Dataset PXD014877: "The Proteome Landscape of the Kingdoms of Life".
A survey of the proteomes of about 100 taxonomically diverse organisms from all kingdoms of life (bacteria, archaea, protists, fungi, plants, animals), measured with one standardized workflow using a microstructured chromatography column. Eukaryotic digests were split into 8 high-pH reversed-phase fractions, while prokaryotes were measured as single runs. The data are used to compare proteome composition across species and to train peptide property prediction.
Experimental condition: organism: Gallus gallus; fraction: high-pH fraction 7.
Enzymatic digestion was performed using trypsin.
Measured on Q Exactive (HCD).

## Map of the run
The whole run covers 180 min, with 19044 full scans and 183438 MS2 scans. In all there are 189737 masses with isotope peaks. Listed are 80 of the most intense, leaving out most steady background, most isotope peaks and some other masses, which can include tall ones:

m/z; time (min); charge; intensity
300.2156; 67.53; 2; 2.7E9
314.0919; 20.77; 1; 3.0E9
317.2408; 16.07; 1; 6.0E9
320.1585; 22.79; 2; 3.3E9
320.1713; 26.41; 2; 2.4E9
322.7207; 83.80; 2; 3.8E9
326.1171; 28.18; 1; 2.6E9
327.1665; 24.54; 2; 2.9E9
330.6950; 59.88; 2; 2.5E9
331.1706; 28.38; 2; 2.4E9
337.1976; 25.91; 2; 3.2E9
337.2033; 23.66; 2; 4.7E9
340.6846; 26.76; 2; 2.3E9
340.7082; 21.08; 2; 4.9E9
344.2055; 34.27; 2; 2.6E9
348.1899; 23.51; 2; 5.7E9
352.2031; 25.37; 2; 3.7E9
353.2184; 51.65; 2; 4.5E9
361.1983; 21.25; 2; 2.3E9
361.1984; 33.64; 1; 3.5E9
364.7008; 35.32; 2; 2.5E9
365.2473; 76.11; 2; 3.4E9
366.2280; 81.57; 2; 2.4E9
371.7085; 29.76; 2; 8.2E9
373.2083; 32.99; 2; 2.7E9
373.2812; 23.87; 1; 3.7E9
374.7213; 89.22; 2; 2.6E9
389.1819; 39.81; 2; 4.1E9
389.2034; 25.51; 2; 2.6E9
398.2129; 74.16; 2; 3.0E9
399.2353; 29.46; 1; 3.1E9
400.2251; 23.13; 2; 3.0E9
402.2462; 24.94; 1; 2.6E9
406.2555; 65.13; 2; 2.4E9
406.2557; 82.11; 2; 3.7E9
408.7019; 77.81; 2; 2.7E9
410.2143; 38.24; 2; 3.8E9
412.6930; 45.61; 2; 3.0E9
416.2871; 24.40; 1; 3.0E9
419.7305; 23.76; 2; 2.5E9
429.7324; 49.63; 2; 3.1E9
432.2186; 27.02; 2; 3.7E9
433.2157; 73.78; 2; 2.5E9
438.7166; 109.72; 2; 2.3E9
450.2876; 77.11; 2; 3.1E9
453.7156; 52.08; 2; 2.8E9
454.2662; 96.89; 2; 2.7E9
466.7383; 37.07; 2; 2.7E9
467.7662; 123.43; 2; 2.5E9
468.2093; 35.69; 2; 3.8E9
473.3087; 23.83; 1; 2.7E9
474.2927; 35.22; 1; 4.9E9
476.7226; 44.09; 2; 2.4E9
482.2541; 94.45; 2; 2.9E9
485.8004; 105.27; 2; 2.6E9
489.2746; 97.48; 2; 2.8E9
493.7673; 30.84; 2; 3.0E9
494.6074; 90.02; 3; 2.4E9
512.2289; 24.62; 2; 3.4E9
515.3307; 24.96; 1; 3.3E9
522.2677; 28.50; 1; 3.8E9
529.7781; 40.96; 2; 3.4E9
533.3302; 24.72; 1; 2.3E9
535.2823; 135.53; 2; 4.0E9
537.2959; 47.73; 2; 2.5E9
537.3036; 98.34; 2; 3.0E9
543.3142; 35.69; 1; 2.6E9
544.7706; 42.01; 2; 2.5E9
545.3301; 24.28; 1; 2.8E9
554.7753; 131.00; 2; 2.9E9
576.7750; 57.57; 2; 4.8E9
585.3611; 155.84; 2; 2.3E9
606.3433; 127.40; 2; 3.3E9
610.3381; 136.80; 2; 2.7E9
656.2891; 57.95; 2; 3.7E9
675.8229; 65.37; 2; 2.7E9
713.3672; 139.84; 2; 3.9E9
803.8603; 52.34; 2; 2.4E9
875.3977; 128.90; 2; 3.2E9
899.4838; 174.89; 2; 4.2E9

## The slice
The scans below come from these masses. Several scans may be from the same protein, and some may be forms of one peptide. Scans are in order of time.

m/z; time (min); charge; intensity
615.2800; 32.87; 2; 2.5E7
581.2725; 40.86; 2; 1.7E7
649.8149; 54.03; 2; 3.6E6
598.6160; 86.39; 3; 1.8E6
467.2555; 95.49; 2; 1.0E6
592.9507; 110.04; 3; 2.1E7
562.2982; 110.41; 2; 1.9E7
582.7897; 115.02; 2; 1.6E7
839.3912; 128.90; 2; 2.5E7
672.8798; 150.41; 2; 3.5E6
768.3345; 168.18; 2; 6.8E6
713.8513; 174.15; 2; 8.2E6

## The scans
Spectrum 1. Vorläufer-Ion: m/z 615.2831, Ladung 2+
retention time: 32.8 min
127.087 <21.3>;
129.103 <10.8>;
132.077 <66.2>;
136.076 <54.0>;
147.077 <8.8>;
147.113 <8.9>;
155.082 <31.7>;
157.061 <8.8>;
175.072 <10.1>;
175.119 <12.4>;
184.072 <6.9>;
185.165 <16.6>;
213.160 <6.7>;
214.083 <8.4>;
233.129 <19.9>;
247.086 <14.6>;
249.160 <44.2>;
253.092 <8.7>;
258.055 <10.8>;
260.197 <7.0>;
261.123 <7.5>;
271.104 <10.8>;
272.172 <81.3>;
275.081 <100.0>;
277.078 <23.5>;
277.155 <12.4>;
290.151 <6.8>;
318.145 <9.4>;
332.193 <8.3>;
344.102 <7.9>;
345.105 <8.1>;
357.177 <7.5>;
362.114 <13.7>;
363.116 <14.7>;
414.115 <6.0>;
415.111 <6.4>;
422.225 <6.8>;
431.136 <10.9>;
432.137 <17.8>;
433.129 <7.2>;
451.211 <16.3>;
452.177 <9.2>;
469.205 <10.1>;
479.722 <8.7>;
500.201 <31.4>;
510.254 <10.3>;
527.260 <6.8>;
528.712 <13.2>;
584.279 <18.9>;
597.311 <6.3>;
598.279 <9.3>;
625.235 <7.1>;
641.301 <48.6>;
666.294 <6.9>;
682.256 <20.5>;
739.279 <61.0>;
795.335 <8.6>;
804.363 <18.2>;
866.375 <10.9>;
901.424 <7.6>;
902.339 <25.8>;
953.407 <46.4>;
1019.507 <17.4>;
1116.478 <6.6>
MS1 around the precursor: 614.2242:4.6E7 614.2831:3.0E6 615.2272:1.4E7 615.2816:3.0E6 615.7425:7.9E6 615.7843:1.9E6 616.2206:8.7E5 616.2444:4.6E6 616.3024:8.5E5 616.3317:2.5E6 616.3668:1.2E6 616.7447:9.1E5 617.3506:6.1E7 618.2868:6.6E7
Peaks accounted for: y1 +K (147.113), y4 +STS (422.225), y6 +DE (666.294), y7 +E (795.335), y8 +A (866.375), y9 +S (953.407), y10 +Y (1116.478), b2 +LY (277.155), y1-H2O (129.103), a2 (249.160), imm Y (136.076)
Interpretation: LYSAEDESTSK - 0.99

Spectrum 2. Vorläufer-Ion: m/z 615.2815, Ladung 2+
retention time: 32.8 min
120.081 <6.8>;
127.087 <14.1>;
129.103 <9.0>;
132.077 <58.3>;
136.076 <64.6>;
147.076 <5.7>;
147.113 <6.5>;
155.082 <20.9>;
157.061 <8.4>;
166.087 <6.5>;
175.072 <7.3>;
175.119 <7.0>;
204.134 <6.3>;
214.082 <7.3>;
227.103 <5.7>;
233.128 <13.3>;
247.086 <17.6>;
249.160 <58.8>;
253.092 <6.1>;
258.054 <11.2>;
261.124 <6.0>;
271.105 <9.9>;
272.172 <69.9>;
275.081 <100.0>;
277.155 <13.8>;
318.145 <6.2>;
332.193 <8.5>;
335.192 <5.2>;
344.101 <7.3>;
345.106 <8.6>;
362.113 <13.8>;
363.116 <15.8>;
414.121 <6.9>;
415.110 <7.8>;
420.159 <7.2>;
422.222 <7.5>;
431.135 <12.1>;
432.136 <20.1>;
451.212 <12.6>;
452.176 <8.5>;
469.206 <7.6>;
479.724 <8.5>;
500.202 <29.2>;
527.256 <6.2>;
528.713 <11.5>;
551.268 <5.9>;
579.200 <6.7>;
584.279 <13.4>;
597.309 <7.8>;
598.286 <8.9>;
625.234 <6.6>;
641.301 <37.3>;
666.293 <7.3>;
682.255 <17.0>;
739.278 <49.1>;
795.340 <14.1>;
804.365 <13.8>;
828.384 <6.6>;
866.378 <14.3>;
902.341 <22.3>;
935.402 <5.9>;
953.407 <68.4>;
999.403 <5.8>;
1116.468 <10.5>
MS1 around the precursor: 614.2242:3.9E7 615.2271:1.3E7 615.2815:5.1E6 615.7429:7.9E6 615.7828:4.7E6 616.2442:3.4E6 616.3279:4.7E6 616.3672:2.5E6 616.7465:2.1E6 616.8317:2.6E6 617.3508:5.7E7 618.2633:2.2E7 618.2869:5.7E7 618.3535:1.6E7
The same precursor as scan 1 and at about the same time. Shared peaks include scan 1's b2, y1, y4, y6, y7, y8, y9 and y10.
Peaks accounted for: y1 +K (147.113), y3 +TS (335.192), y4 +S (422.222), y5 +E (551.268), y6 +D (666.293), y7 +E (795.340), y8 +A (866.378), y9 +S (953.407), y10 +Y (1116.468), b2 +LY (277.155), y1-H2O (129.103), y9-H2O (935.402), a2 (249.160), imm Y (136.076)
Interpretation: LYSAEDESTSK - 0.99

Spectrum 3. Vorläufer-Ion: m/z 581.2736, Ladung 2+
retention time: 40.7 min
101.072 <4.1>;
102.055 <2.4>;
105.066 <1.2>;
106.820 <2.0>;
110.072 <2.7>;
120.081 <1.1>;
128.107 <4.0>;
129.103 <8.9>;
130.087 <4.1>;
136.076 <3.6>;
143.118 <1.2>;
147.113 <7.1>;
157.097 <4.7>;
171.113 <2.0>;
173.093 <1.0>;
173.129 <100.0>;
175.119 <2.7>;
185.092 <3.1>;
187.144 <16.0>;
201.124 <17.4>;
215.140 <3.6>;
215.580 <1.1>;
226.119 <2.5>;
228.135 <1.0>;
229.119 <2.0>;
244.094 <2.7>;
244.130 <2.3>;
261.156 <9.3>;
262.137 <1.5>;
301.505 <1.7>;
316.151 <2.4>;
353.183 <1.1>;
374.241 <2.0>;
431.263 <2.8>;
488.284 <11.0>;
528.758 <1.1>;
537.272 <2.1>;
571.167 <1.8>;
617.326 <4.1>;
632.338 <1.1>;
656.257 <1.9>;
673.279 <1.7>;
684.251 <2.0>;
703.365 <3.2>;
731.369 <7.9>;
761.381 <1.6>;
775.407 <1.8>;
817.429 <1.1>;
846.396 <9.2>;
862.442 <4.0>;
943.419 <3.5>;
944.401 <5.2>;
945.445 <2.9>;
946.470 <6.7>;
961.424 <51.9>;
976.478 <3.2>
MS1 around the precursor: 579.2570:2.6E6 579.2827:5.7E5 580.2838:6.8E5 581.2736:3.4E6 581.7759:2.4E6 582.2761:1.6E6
Peaks accounted for: y1 +K (147.113), y2 +N (261.156), y3 +L (374.241), y4 +G (431.263), y5 +G (488.284), y6 +E (617.326), y7 +N (731.369), y8 +D (846.396), y9 +D (961.424), b2 +SI (201.124), b3 +D (316.151), y1-H2O (129.103), y1-NH3 (130.087), y2-NH3 (244.130), y9-H2O (943.419), y9-NH3 (944.401), y10-H2O++ (528.758), b6-H2O (656.257), a2 (173.129), internal GL-CO (143.118), internal GL (171.113), internal LN (228.135), internal ID (229.119), internal NE (244.094), imm E (102.055)
Interpretation: SIDDNEGGLNK - 0.99

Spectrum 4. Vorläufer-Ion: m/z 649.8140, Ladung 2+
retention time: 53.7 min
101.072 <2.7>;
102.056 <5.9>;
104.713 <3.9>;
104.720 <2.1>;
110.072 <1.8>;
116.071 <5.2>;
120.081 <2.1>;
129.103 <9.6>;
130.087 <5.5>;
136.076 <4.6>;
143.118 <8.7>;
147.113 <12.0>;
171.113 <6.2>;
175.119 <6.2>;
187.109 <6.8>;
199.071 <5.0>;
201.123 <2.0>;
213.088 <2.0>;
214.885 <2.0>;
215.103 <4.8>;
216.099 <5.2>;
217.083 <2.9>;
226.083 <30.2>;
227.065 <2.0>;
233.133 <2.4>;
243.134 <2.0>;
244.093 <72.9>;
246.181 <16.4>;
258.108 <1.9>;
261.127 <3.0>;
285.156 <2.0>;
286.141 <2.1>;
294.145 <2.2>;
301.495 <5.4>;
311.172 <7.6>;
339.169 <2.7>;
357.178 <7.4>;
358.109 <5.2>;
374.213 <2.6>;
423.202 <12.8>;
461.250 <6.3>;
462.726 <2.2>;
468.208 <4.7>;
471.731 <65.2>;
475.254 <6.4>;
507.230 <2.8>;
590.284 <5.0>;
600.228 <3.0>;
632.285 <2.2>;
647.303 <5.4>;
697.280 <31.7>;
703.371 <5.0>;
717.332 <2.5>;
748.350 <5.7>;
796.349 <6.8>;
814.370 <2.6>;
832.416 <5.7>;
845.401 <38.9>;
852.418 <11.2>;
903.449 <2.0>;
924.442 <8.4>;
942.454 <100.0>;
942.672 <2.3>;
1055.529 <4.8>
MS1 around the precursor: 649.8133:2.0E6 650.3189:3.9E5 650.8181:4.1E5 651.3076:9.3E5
Peaks accounted for: y1 +K (147.113), y2 +V (246.181), y4 +ND (475.254), y5 +D (590.284), y6 +G (647.303), y7 +T (748.350), y8 +P (845.401), y8++ (423.202), y9 +P (942.454), y9++ (471.731), y10 +L (1055.529), b2 +EN (244.093), b3 +L (357.178), y1-H2O (129.103), y1-NH3 (130.087), y9-H2O (924.442), y9-H2O++ (462.726), b2-H2O (226.083), b2-NH3 (227.065), b3-H2O (339.169), a1 (102.056), a2 (216.099), internal DV-CO (187.109), internal DV (215.103), internal PPTGD (468.208), internal PTGDND (600.228)
Interpretation: ENLPPTGDNDVK - 0.99

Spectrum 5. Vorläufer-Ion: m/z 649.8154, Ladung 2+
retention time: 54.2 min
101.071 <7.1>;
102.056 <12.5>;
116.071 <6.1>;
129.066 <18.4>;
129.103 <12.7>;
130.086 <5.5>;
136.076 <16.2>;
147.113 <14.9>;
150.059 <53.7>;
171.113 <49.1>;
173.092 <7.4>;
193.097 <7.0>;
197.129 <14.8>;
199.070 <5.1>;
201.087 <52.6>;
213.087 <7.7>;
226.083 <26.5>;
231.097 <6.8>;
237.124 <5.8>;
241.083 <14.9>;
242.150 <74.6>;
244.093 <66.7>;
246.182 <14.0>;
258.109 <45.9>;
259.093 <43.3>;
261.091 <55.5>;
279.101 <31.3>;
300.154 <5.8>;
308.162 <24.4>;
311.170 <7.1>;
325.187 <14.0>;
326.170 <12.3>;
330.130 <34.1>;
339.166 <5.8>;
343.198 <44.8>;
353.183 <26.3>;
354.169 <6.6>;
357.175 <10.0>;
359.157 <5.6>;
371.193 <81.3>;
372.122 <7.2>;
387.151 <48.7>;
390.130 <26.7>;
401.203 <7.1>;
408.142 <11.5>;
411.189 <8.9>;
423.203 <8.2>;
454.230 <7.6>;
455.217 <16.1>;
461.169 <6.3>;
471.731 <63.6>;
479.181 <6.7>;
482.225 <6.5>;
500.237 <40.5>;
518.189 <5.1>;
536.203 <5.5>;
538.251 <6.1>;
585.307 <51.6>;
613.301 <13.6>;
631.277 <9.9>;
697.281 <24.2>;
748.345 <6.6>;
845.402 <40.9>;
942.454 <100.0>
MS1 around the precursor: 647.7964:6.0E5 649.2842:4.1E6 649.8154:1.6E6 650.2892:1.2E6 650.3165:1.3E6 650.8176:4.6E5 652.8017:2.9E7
Same precursor as scan 4. Recurring here: scan 4's b3, y1, y2, y7, y8, y8++, y9 and y9++.
Peaks accounted for: y1 +K (147.113), y2 +V (246.182), y7 (748.345), y8 +P (845.402), y8++ (423.203), y9 +P (942.454), y9++ (471.731), b2 +EN (244.093), b3 +L (357.175), b4 +P (454.230), y1-H2O (129.103), y1-NH3 (130.086), y3-H2O (343.198), b2-H2O (226.083), b3-H2O (339.166), a1 (102.056), internal NLP (325.187), internal PPTG (353.183)
Interpretation: ENLPPTGDNDVK - 0.99

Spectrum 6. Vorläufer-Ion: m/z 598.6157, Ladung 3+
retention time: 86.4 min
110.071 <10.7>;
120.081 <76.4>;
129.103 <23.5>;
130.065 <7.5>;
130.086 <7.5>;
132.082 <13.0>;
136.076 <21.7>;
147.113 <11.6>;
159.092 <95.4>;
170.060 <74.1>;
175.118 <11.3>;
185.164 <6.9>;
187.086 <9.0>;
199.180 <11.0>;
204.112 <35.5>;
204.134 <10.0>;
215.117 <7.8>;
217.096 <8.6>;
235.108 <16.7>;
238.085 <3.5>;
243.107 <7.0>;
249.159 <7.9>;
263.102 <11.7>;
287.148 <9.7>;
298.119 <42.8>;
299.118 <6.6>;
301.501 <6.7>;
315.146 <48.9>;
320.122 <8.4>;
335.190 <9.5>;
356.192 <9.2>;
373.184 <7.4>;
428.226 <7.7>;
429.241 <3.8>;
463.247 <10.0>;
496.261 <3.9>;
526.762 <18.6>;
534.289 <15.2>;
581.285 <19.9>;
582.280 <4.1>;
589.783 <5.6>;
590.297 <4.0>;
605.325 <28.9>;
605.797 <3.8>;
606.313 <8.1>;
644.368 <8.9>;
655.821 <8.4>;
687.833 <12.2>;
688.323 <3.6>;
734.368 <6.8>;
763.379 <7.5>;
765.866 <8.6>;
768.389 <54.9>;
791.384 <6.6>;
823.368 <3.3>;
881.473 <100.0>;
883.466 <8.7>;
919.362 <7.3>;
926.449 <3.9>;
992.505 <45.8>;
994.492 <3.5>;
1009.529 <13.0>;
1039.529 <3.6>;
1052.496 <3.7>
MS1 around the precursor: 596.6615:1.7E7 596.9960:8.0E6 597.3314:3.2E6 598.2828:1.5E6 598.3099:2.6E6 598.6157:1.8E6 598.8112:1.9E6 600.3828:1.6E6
Peaks accounted for: y1 +K (147.113), y2 +G (204.134), y7 (763.379), y8 +Y (926.449), y9 +L (1039.529), y12++ +TSM(+15.99) (687.833), y14++ +GV (765.866), b2 +FD (263.102), b3 +G (320.122), y1-H2O (129.103), y1-NH3 (130.086), y7-H2O++ (373.184), a2 (235.108), imm H (110.071), imm F (120.081), imm Y (136.076)
Interpretation: FDGVTSM(+15.99)LYHDHGIGK picked at isotope +1 - 0.85

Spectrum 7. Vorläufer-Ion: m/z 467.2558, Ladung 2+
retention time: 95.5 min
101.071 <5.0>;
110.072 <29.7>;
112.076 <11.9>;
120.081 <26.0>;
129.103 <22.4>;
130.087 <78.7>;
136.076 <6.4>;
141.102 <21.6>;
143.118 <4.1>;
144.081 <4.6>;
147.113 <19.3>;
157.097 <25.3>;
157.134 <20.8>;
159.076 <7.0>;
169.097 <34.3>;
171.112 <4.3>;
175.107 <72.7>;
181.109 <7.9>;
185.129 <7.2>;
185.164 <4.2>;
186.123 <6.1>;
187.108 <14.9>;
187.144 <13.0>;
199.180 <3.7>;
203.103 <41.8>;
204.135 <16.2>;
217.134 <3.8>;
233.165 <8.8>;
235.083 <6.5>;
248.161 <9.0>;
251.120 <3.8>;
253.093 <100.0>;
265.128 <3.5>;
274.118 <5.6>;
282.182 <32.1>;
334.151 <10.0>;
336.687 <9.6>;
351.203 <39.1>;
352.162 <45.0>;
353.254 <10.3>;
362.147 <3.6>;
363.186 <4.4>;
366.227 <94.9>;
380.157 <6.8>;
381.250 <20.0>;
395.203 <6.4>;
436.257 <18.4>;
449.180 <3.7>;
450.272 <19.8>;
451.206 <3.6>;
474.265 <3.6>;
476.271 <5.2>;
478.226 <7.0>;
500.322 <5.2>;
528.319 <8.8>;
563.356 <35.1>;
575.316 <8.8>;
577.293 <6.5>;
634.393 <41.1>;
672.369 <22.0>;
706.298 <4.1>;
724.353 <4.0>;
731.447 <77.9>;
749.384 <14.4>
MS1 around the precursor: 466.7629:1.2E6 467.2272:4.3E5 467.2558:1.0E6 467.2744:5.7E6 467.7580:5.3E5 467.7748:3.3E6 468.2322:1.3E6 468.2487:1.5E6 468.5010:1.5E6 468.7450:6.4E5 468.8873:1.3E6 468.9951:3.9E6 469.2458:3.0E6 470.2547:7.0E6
Peaks accounted for: y1 +K (147.113), y2 +T (248.161), y3 +D (363.186), y4 +I (476.271), y6 +SW (749.384), b2 +AL (185.129), y1-H2O (129.103), y1-NH3 (130.087), a2 (157.134)
Interpretation: ALSWIDTK - 0.75

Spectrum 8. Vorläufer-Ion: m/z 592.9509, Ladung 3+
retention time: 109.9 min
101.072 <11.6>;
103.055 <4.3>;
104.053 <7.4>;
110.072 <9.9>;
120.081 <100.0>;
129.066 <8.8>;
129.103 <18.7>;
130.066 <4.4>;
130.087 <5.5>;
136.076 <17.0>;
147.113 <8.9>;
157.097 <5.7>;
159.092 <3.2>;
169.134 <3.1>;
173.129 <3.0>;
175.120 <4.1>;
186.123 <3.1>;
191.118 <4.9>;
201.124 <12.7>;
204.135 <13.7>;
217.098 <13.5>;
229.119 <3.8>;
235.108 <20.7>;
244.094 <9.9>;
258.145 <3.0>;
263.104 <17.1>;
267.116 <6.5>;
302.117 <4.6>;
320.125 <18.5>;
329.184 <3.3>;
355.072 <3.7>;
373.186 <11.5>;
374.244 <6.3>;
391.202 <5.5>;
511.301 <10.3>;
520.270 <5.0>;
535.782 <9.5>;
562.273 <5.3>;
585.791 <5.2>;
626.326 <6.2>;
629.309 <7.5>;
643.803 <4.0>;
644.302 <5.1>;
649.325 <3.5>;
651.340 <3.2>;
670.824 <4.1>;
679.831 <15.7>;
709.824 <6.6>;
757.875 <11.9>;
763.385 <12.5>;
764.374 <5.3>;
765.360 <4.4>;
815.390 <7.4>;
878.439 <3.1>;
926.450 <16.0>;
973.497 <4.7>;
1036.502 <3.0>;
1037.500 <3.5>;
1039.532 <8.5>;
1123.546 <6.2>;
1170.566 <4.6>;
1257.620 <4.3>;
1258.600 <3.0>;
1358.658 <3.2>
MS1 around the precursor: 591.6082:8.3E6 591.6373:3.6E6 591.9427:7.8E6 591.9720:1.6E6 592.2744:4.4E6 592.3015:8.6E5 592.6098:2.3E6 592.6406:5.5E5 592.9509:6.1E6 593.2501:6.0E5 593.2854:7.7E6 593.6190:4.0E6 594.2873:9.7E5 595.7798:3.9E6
Peaks accounted for: y1 +K (147.113), y2 +G (204.135), y4 +GI (374.244), y5 +H (511.301), y6 +D (626.326), y7 +H (763.385), y8 +Y (926.450), y9 +L (1039.532), y9++ (520.270), y10 +M (1170.566), y10++ (585.791), y11 +S (1257.620), y11++ (629.309), y12 +T (1358.658), y12++ (679.831), y14++ +GV (757.875), y15++ +D (815.390), b2 +FD (263.104), b3 +G (320.125), y1-H2O (129.103), y1-NH3 (130.087), y2-H2O (186.123), y7-H2O++ (373.186), y12-H2O++ (670.824), b3-H2O (302.117), a2 (235.108), internal GV (157.097), internal VT-CO (173.129), internal VT (201.124), internal GVT (258.145), imm M (104.053), imm H (110.072), imm F (120.081), imm Y (136.076)
Interpretation: FDGVTSMLYHDHGIGK - 0.99

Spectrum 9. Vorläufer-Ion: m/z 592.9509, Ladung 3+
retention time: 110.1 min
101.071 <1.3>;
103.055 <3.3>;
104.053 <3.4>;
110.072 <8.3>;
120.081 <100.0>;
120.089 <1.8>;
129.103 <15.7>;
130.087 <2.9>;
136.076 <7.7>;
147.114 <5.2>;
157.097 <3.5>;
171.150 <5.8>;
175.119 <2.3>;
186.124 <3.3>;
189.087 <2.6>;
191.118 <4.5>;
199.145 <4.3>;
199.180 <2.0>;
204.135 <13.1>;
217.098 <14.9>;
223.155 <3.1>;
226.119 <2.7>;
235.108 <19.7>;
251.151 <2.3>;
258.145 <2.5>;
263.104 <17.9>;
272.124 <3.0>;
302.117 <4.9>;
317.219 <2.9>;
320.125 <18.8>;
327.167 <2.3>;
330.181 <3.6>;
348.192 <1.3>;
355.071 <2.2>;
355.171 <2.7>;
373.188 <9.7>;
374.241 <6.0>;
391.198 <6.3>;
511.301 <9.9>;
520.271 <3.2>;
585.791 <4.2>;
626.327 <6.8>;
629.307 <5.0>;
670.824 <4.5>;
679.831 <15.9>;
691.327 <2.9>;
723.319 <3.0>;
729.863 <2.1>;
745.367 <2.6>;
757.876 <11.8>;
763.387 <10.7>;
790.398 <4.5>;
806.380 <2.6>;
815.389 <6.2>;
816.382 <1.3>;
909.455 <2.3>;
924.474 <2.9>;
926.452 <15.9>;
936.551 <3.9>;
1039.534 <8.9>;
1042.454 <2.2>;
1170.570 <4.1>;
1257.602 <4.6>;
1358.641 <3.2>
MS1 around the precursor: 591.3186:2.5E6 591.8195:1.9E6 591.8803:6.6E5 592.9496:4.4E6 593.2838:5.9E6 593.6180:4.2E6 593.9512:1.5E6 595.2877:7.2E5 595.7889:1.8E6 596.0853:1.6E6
Same precursor as scan 8 and at about the same time. Shared peaks include scan 8's y9++, y10, y10++, y11, y11++, y12++, y14++ and y15++.
Peaks accounted for: y1 +K (147.114), y2 +G (204.135), y3 +I (317.219), y4 +G (374.241), y5 +H (511.301), y6 +D (626.327), y7 +H (763.387), y8 +Y (926.452), y9 +L (1039.534), y9++ (520.271), y10 +M (1170.570), y10++ (585.791), y11 +S (1257.602), y11++ (629.307), y12++ +T (679.831), y14++ +GV (757.876), y15++ +D (815.389), b2 +FD (263.104), b3 +G (320.125), y1-H2O (129.103), y1-NH3 (130.087), y2-H2O (186.124), y7-H2O++ (373.188), y12-H2O++ (670.824), y15-H2O++ (806.380), b3-H2O (302.117), a2 (235.108), internal GV (157.097), internal TS (189.087), internal GVT (258.145), internal DGV (272.124), imm M (104.053), imm H (110.072), imm F (120.081), imm Y (136.076)
Interpretation: FDGVTSMLYHDHGIGK - 0.99

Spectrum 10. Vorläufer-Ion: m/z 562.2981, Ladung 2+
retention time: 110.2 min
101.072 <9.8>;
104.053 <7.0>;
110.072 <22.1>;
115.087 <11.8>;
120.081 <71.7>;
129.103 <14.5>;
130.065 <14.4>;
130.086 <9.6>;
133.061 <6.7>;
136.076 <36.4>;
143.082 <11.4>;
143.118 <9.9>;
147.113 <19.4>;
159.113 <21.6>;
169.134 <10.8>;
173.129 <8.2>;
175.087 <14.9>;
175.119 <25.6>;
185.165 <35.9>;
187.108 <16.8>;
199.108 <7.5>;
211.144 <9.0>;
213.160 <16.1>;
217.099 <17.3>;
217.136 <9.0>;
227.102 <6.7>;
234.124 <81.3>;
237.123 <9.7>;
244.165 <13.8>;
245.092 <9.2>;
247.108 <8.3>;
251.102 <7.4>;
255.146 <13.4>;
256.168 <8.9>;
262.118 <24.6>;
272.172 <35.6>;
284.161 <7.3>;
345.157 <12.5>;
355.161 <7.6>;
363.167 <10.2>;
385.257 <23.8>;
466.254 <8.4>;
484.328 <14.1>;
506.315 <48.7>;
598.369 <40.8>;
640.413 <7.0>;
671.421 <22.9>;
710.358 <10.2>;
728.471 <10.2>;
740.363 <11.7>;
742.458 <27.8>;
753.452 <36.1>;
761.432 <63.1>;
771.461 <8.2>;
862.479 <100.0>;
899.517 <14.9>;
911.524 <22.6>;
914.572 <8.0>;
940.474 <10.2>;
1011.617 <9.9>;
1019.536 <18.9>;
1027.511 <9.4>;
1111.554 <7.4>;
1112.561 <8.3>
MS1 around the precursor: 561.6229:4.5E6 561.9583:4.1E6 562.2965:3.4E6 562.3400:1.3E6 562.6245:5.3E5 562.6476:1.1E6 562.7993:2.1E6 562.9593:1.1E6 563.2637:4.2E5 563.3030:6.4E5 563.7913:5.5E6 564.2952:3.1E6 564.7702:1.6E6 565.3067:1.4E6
Peaks accounted for: y1 +R (175.119), y2 +P (272.172), y3 +L (385.257), y4 +V (484.328), y5 +N (598.369), y6 +Y (761.432), y7 +T (862.479), b2 +NF (262.118), b3 +T (363.167), y2-NH3 (255.146), b2-NH3 (245.092), b3-H2O (345.157), a2 (234.124), internal VL-CO (185.165), internal LP (211.144), internal VL (213.160), imm F (120.081), imm Y (136.076)
Interpretation: NFTYNVLPR - 0.99

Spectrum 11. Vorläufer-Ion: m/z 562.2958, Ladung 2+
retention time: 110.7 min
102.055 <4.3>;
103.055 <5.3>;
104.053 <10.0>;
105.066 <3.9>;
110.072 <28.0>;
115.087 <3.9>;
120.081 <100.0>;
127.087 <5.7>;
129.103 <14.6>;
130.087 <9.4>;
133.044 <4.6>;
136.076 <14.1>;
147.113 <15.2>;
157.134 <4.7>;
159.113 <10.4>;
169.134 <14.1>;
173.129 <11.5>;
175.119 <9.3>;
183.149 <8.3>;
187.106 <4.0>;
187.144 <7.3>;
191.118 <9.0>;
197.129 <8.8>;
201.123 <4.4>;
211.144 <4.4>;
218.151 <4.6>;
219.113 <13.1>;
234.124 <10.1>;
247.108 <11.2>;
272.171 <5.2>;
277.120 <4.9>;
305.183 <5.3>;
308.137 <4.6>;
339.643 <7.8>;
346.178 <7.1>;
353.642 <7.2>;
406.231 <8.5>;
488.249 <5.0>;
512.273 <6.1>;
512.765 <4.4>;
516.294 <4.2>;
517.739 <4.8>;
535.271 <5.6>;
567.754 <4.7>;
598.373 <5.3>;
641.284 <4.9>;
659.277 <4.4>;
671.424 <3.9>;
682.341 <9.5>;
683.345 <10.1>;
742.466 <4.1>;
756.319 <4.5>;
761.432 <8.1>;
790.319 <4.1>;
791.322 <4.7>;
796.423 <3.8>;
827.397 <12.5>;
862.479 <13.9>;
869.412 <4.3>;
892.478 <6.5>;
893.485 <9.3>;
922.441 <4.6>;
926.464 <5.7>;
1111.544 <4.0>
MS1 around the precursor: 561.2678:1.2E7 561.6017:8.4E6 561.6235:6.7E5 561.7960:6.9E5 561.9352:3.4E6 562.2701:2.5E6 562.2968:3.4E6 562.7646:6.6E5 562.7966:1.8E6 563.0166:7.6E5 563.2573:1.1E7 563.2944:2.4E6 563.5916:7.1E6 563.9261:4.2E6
Peaks accounted for: y1 +K (147.113), y2 +A (218.151), y3 +S (305.183), y4 +T (406.231), y5 +E (535.271), y1-H2O (129.103), y1-NH3 (130.087), y2-NH3 (201.123), imm E (102.055), imm F (120.081)
Interpretation: RRFEETSAK - 0.85 or NFTYNVLPR - 0.10

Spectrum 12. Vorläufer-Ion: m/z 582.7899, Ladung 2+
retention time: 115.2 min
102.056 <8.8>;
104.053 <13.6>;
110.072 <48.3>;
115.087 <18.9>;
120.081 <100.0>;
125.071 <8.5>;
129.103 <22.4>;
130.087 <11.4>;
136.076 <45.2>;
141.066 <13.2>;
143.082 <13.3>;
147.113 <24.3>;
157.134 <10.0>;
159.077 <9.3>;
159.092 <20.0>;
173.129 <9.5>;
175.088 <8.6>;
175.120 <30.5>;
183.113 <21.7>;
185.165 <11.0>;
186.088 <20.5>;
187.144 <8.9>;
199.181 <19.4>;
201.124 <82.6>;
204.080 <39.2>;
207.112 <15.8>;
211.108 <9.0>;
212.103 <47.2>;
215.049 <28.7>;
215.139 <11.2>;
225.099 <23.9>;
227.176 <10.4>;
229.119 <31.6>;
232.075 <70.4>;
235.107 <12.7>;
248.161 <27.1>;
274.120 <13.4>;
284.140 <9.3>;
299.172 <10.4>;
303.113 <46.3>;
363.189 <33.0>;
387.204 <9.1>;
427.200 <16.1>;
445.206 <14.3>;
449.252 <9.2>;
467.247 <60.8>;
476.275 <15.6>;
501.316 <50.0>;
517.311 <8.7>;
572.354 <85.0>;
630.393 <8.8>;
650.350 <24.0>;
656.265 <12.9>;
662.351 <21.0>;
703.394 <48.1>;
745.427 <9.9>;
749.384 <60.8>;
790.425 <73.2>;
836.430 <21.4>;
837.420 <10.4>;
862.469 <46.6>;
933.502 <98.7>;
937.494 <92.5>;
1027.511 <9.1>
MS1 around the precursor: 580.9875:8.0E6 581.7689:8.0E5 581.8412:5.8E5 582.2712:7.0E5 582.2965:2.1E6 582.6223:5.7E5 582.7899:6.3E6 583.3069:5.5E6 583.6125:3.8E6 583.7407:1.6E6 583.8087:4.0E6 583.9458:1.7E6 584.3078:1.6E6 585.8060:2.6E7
Peaks accounted for: y1 +K (147.113), y2 +T (248.161), y3 +D (363.189), y4 +I (476.275), y5 +W (662.351), y6 +S (749.384), y7 +L (862.469), y8 +A (933.502), b2 +AC(+57.02) (232.075), b3 +A (303.113), y1-H2O (129.103), y1-NH3 (130.087), a2 (204.080), internal LSW (387.204), imm W (159.092)
Interpretation: AC(+57.02)ALSWIDTK - 0.99
Further peaks fit a co-eluting peptide: EVFSMAGAVVR (2+, m/z 583.31): y1 (175.120), b2 (229.119), y5 (501.316), y6 (572.354), y7 (703.394), y8 (790.425), y9 (937.494)

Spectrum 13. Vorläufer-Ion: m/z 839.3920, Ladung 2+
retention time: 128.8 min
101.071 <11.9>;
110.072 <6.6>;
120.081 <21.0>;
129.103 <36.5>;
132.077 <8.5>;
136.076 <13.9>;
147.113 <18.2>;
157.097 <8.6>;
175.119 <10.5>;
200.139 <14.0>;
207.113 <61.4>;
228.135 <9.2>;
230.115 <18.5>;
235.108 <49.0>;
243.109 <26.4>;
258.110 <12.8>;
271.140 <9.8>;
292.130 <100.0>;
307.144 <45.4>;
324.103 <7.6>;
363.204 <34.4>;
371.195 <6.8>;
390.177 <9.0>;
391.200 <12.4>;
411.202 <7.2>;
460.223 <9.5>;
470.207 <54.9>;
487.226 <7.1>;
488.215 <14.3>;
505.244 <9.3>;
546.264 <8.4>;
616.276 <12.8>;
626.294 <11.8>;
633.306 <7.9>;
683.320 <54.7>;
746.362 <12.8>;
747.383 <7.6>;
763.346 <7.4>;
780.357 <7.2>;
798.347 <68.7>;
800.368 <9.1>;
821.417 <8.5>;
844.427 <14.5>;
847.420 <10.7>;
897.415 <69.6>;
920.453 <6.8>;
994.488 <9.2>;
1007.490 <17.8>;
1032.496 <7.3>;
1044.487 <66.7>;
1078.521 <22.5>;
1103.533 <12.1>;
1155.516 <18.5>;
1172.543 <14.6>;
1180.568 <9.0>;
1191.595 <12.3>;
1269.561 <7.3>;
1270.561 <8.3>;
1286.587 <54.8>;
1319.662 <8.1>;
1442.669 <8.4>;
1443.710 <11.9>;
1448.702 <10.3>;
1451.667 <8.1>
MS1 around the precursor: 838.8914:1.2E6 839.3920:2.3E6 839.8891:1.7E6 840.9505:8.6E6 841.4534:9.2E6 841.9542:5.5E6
Peaks accounted for: y1 +K (147.113), y2 +C(+57.02) (307.144), y3 +Y (470.207), y5 +GV (626.294), y6 +G (683.320), y7 +D (798.347), y8 +V (897.415), y9 +F (1044.487), y10 +Q (1172.543), y11 +N (1286.587), y13 +GV (1442.669), b2 +SF (235.108), b3 +G (292.130), b4 +V (391.200), b5 +N (505.244), b6 +Q (633.306), y1-H2O (129.103), y10-NH3 (1155.516), y11-NH3 (1269.561), b5-H2O (487.226), b5-NH3 (488.215), b6-NH3 (616.276), b7-NH3 (763.346), a2 (207.113), a4 (363.204), internal GV (157.097), internal NQ (243.109), internal GVN (271.140), internal YC(+57.02) (324.103), internal NQF (390.177), imm Q (101.071), imm F (120.081), imm Y (136.076), y11-NH3 13C (1270.561)
Interpretation: SFGVNQFVDGGVYC(+57.02)K picked at isotope +1 - 0.99

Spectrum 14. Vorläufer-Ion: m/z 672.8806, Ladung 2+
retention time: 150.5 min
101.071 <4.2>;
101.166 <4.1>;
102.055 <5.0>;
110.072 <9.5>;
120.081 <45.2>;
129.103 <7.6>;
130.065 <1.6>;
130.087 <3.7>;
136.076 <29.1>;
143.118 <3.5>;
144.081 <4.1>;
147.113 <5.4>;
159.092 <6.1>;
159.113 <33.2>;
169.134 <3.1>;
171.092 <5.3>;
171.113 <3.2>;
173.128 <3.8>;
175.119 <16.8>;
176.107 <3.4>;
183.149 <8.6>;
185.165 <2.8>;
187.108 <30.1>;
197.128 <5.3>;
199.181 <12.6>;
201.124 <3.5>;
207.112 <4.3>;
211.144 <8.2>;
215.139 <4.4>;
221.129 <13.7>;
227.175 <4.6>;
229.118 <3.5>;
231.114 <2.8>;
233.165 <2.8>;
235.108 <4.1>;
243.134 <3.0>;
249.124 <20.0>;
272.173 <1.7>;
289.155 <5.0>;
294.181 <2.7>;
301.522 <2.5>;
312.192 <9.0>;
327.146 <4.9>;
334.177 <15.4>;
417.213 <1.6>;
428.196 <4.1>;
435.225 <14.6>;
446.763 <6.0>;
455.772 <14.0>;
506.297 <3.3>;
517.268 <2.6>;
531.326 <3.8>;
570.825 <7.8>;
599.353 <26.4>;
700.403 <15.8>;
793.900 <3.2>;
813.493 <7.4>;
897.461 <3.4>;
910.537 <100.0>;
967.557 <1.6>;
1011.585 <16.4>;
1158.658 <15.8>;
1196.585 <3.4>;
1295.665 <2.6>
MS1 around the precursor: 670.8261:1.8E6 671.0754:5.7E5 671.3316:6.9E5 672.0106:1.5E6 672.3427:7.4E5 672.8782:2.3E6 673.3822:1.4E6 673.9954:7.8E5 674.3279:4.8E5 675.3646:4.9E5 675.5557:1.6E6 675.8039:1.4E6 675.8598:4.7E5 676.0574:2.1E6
Peaks accounted for: y1 +R (175.119), y5 (599.353), y6 +T (700.403), y7 +L (813.493), y8 +P (910.537), y8++ (455.772), y9 +T (1011.585), y9++ (506.297), y10 +F (1158.658), b2 +SV (187.108), b3 +F (334.177), b4 +T (435.225), y8-H2O++ (446.763), y10-H2O++ (570.825), b4-H2O (417.213), a2 (159.113), internal PV-CO (169.134), internal PL-CO (183.149), internal PV (197.128), internal ID-CO (201.124), internal PL (211.144), internal LT (215.139), internal FT-CO (221.129), internal ID (229.118), internal FT-H2O (231.114), internal FT (249.124), internal TPL-H2O (294.181), internal TPL (312.192), imm F (120.081)
Interpretation: SVFTPLTPVIDR - 0.99

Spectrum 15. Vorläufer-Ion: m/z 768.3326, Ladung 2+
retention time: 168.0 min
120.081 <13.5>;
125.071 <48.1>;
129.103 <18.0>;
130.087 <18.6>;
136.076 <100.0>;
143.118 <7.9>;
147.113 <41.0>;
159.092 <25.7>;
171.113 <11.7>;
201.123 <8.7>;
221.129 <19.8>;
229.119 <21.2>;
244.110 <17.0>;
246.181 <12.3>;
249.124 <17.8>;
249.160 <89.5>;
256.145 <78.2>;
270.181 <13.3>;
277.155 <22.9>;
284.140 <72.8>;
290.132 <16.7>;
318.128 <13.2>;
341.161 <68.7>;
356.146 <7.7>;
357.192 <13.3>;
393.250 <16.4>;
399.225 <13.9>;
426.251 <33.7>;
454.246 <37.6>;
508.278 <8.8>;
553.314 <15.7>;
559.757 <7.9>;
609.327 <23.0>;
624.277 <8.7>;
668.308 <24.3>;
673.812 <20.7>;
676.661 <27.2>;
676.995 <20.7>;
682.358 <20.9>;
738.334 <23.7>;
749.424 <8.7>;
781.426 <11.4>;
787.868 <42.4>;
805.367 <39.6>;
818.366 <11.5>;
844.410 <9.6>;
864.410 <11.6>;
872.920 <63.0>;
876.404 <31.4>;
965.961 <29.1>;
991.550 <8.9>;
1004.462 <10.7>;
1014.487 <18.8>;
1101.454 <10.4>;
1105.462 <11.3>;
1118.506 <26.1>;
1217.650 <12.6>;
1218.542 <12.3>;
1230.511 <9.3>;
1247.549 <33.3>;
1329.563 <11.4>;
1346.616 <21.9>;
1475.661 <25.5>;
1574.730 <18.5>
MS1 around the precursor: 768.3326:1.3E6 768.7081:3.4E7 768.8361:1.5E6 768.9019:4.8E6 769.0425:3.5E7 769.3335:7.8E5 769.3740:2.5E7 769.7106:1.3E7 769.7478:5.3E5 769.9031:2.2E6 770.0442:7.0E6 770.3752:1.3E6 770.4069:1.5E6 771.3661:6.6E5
Peaks accounted for: no assignments
Interpretation: no confident match
Part of the spectrum fits: LYPWGIVEVENQAHC(+57.02)DFVK (3+, m/z 768.71): y1 (147.113), y2 (246.181), b2 (277.155), y3 (393.250), y4 (508.278), y5 (668.308), y6 (805.367), y7 (876.404), y8 (1004.462), y9 (1118.506), y10 (1247.549), y11 (1346.616), y12 (1475.661), y13 (1574.730)

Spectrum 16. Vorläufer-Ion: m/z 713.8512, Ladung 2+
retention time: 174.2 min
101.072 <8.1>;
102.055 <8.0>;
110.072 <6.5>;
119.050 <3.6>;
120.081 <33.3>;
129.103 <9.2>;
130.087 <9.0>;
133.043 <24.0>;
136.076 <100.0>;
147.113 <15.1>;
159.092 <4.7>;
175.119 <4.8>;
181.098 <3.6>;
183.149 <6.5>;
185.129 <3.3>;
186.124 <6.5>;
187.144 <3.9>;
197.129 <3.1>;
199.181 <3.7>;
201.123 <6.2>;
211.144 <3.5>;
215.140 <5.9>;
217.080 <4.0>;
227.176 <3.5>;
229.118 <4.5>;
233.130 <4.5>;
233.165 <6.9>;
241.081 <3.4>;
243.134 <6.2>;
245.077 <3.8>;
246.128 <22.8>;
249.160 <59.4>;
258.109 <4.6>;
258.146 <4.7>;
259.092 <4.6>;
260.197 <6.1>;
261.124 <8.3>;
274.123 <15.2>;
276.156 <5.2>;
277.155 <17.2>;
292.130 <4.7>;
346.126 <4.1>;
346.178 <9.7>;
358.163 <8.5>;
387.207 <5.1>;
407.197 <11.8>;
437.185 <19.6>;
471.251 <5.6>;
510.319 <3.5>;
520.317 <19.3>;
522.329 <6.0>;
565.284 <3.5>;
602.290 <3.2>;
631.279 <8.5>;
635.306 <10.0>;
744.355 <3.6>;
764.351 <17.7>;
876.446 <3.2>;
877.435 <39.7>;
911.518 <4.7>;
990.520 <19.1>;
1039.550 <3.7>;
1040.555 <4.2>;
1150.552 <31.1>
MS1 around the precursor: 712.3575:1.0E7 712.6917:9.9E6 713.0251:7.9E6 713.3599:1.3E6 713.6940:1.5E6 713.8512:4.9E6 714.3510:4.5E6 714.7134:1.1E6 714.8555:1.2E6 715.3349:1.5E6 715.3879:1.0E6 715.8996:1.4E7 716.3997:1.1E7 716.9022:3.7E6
Peaks accounted for: y1 +K (147.113), y2 +E (276.156), y3 +M (407.197), y5 +DI (635.306), y6 +E (764.351), y7 +L (877.435), y8 +I (990.520), y9 +C(+57.02) (1150.552), b2 +YL (277.155), b3 +C(+57.02) (437.185), y1-H2O (129.103), y1-NH3 (130.087), y2-H2O (258.146), a2 (249.160), internal IL-CO (199.181), internal DI-CO (201.123), internal LE-CO (215.140), internal ED-CO (217.080), internal IL (227.176), internal DI (229.118), internal LE (243.134), internal ED (245.077), internal LC(+57.02)-CO (246.128), internal LC(+57.02) (274.123), internal LED (358.163), internal LC(+57.02)I (387.207), imm E (102.055), imm C(cam) (133.043), imm Y (136.076)
Interpretation: YLC(+57.02)ILEDIMEK - 0.99

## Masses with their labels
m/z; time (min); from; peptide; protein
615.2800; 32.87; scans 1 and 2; LYSAEDESTSK; CRYZL1
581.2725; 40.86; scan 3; SIDDNEGGLNK; GBE1
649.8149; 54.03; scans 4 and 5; ENLPPTGDNDVK; CRYZL1
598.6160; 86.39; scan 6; FDGVTSM(+15.99)LYHDHGIGK picked at isotope +1; GBE1
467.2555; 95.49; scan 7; ALSWIDTK (uncertain); CRYZL1, if the peptide is right
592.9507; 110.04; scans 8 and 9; FDGVTSMLYHDHGIGK; GBE1
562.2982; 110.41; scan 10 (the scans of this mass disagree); NFTYNVLPR; GBE1
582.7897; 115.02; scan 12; AC(+57.02)ALSWIDTK; CRYZL1
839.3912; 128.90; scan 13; SFGVNQFVDGGVYC(+57.02)K picked at isotope +1; GBE1
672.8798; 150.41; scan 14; SVFTPLTPVIDR; GBE1
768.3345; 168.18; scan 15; unknown; -
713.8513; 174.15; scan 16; YLC(+57.02)ILEDIMEK; CRYZL1

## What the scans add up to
- Scans 1, 2, 4, 5, 12 and 16: 4 peptides of Crystallin zeta like 1 (CRYZL1, A0A8V0YEC1). These scans cover residues 31-42, 47-56, 244-254 and 316-326 of its 365 residues. Scan 7 may belong here too.
- Scans 3, 6, 8, 9, 10, 13 and 14: 5 peptides of 1,4-alpha-glucan branching enzyme (GBE1, A0A8V0XZG0). These scans cover residues 44-54, 61-75, 204-212, 342-357 and 490-501 of its 701 residues.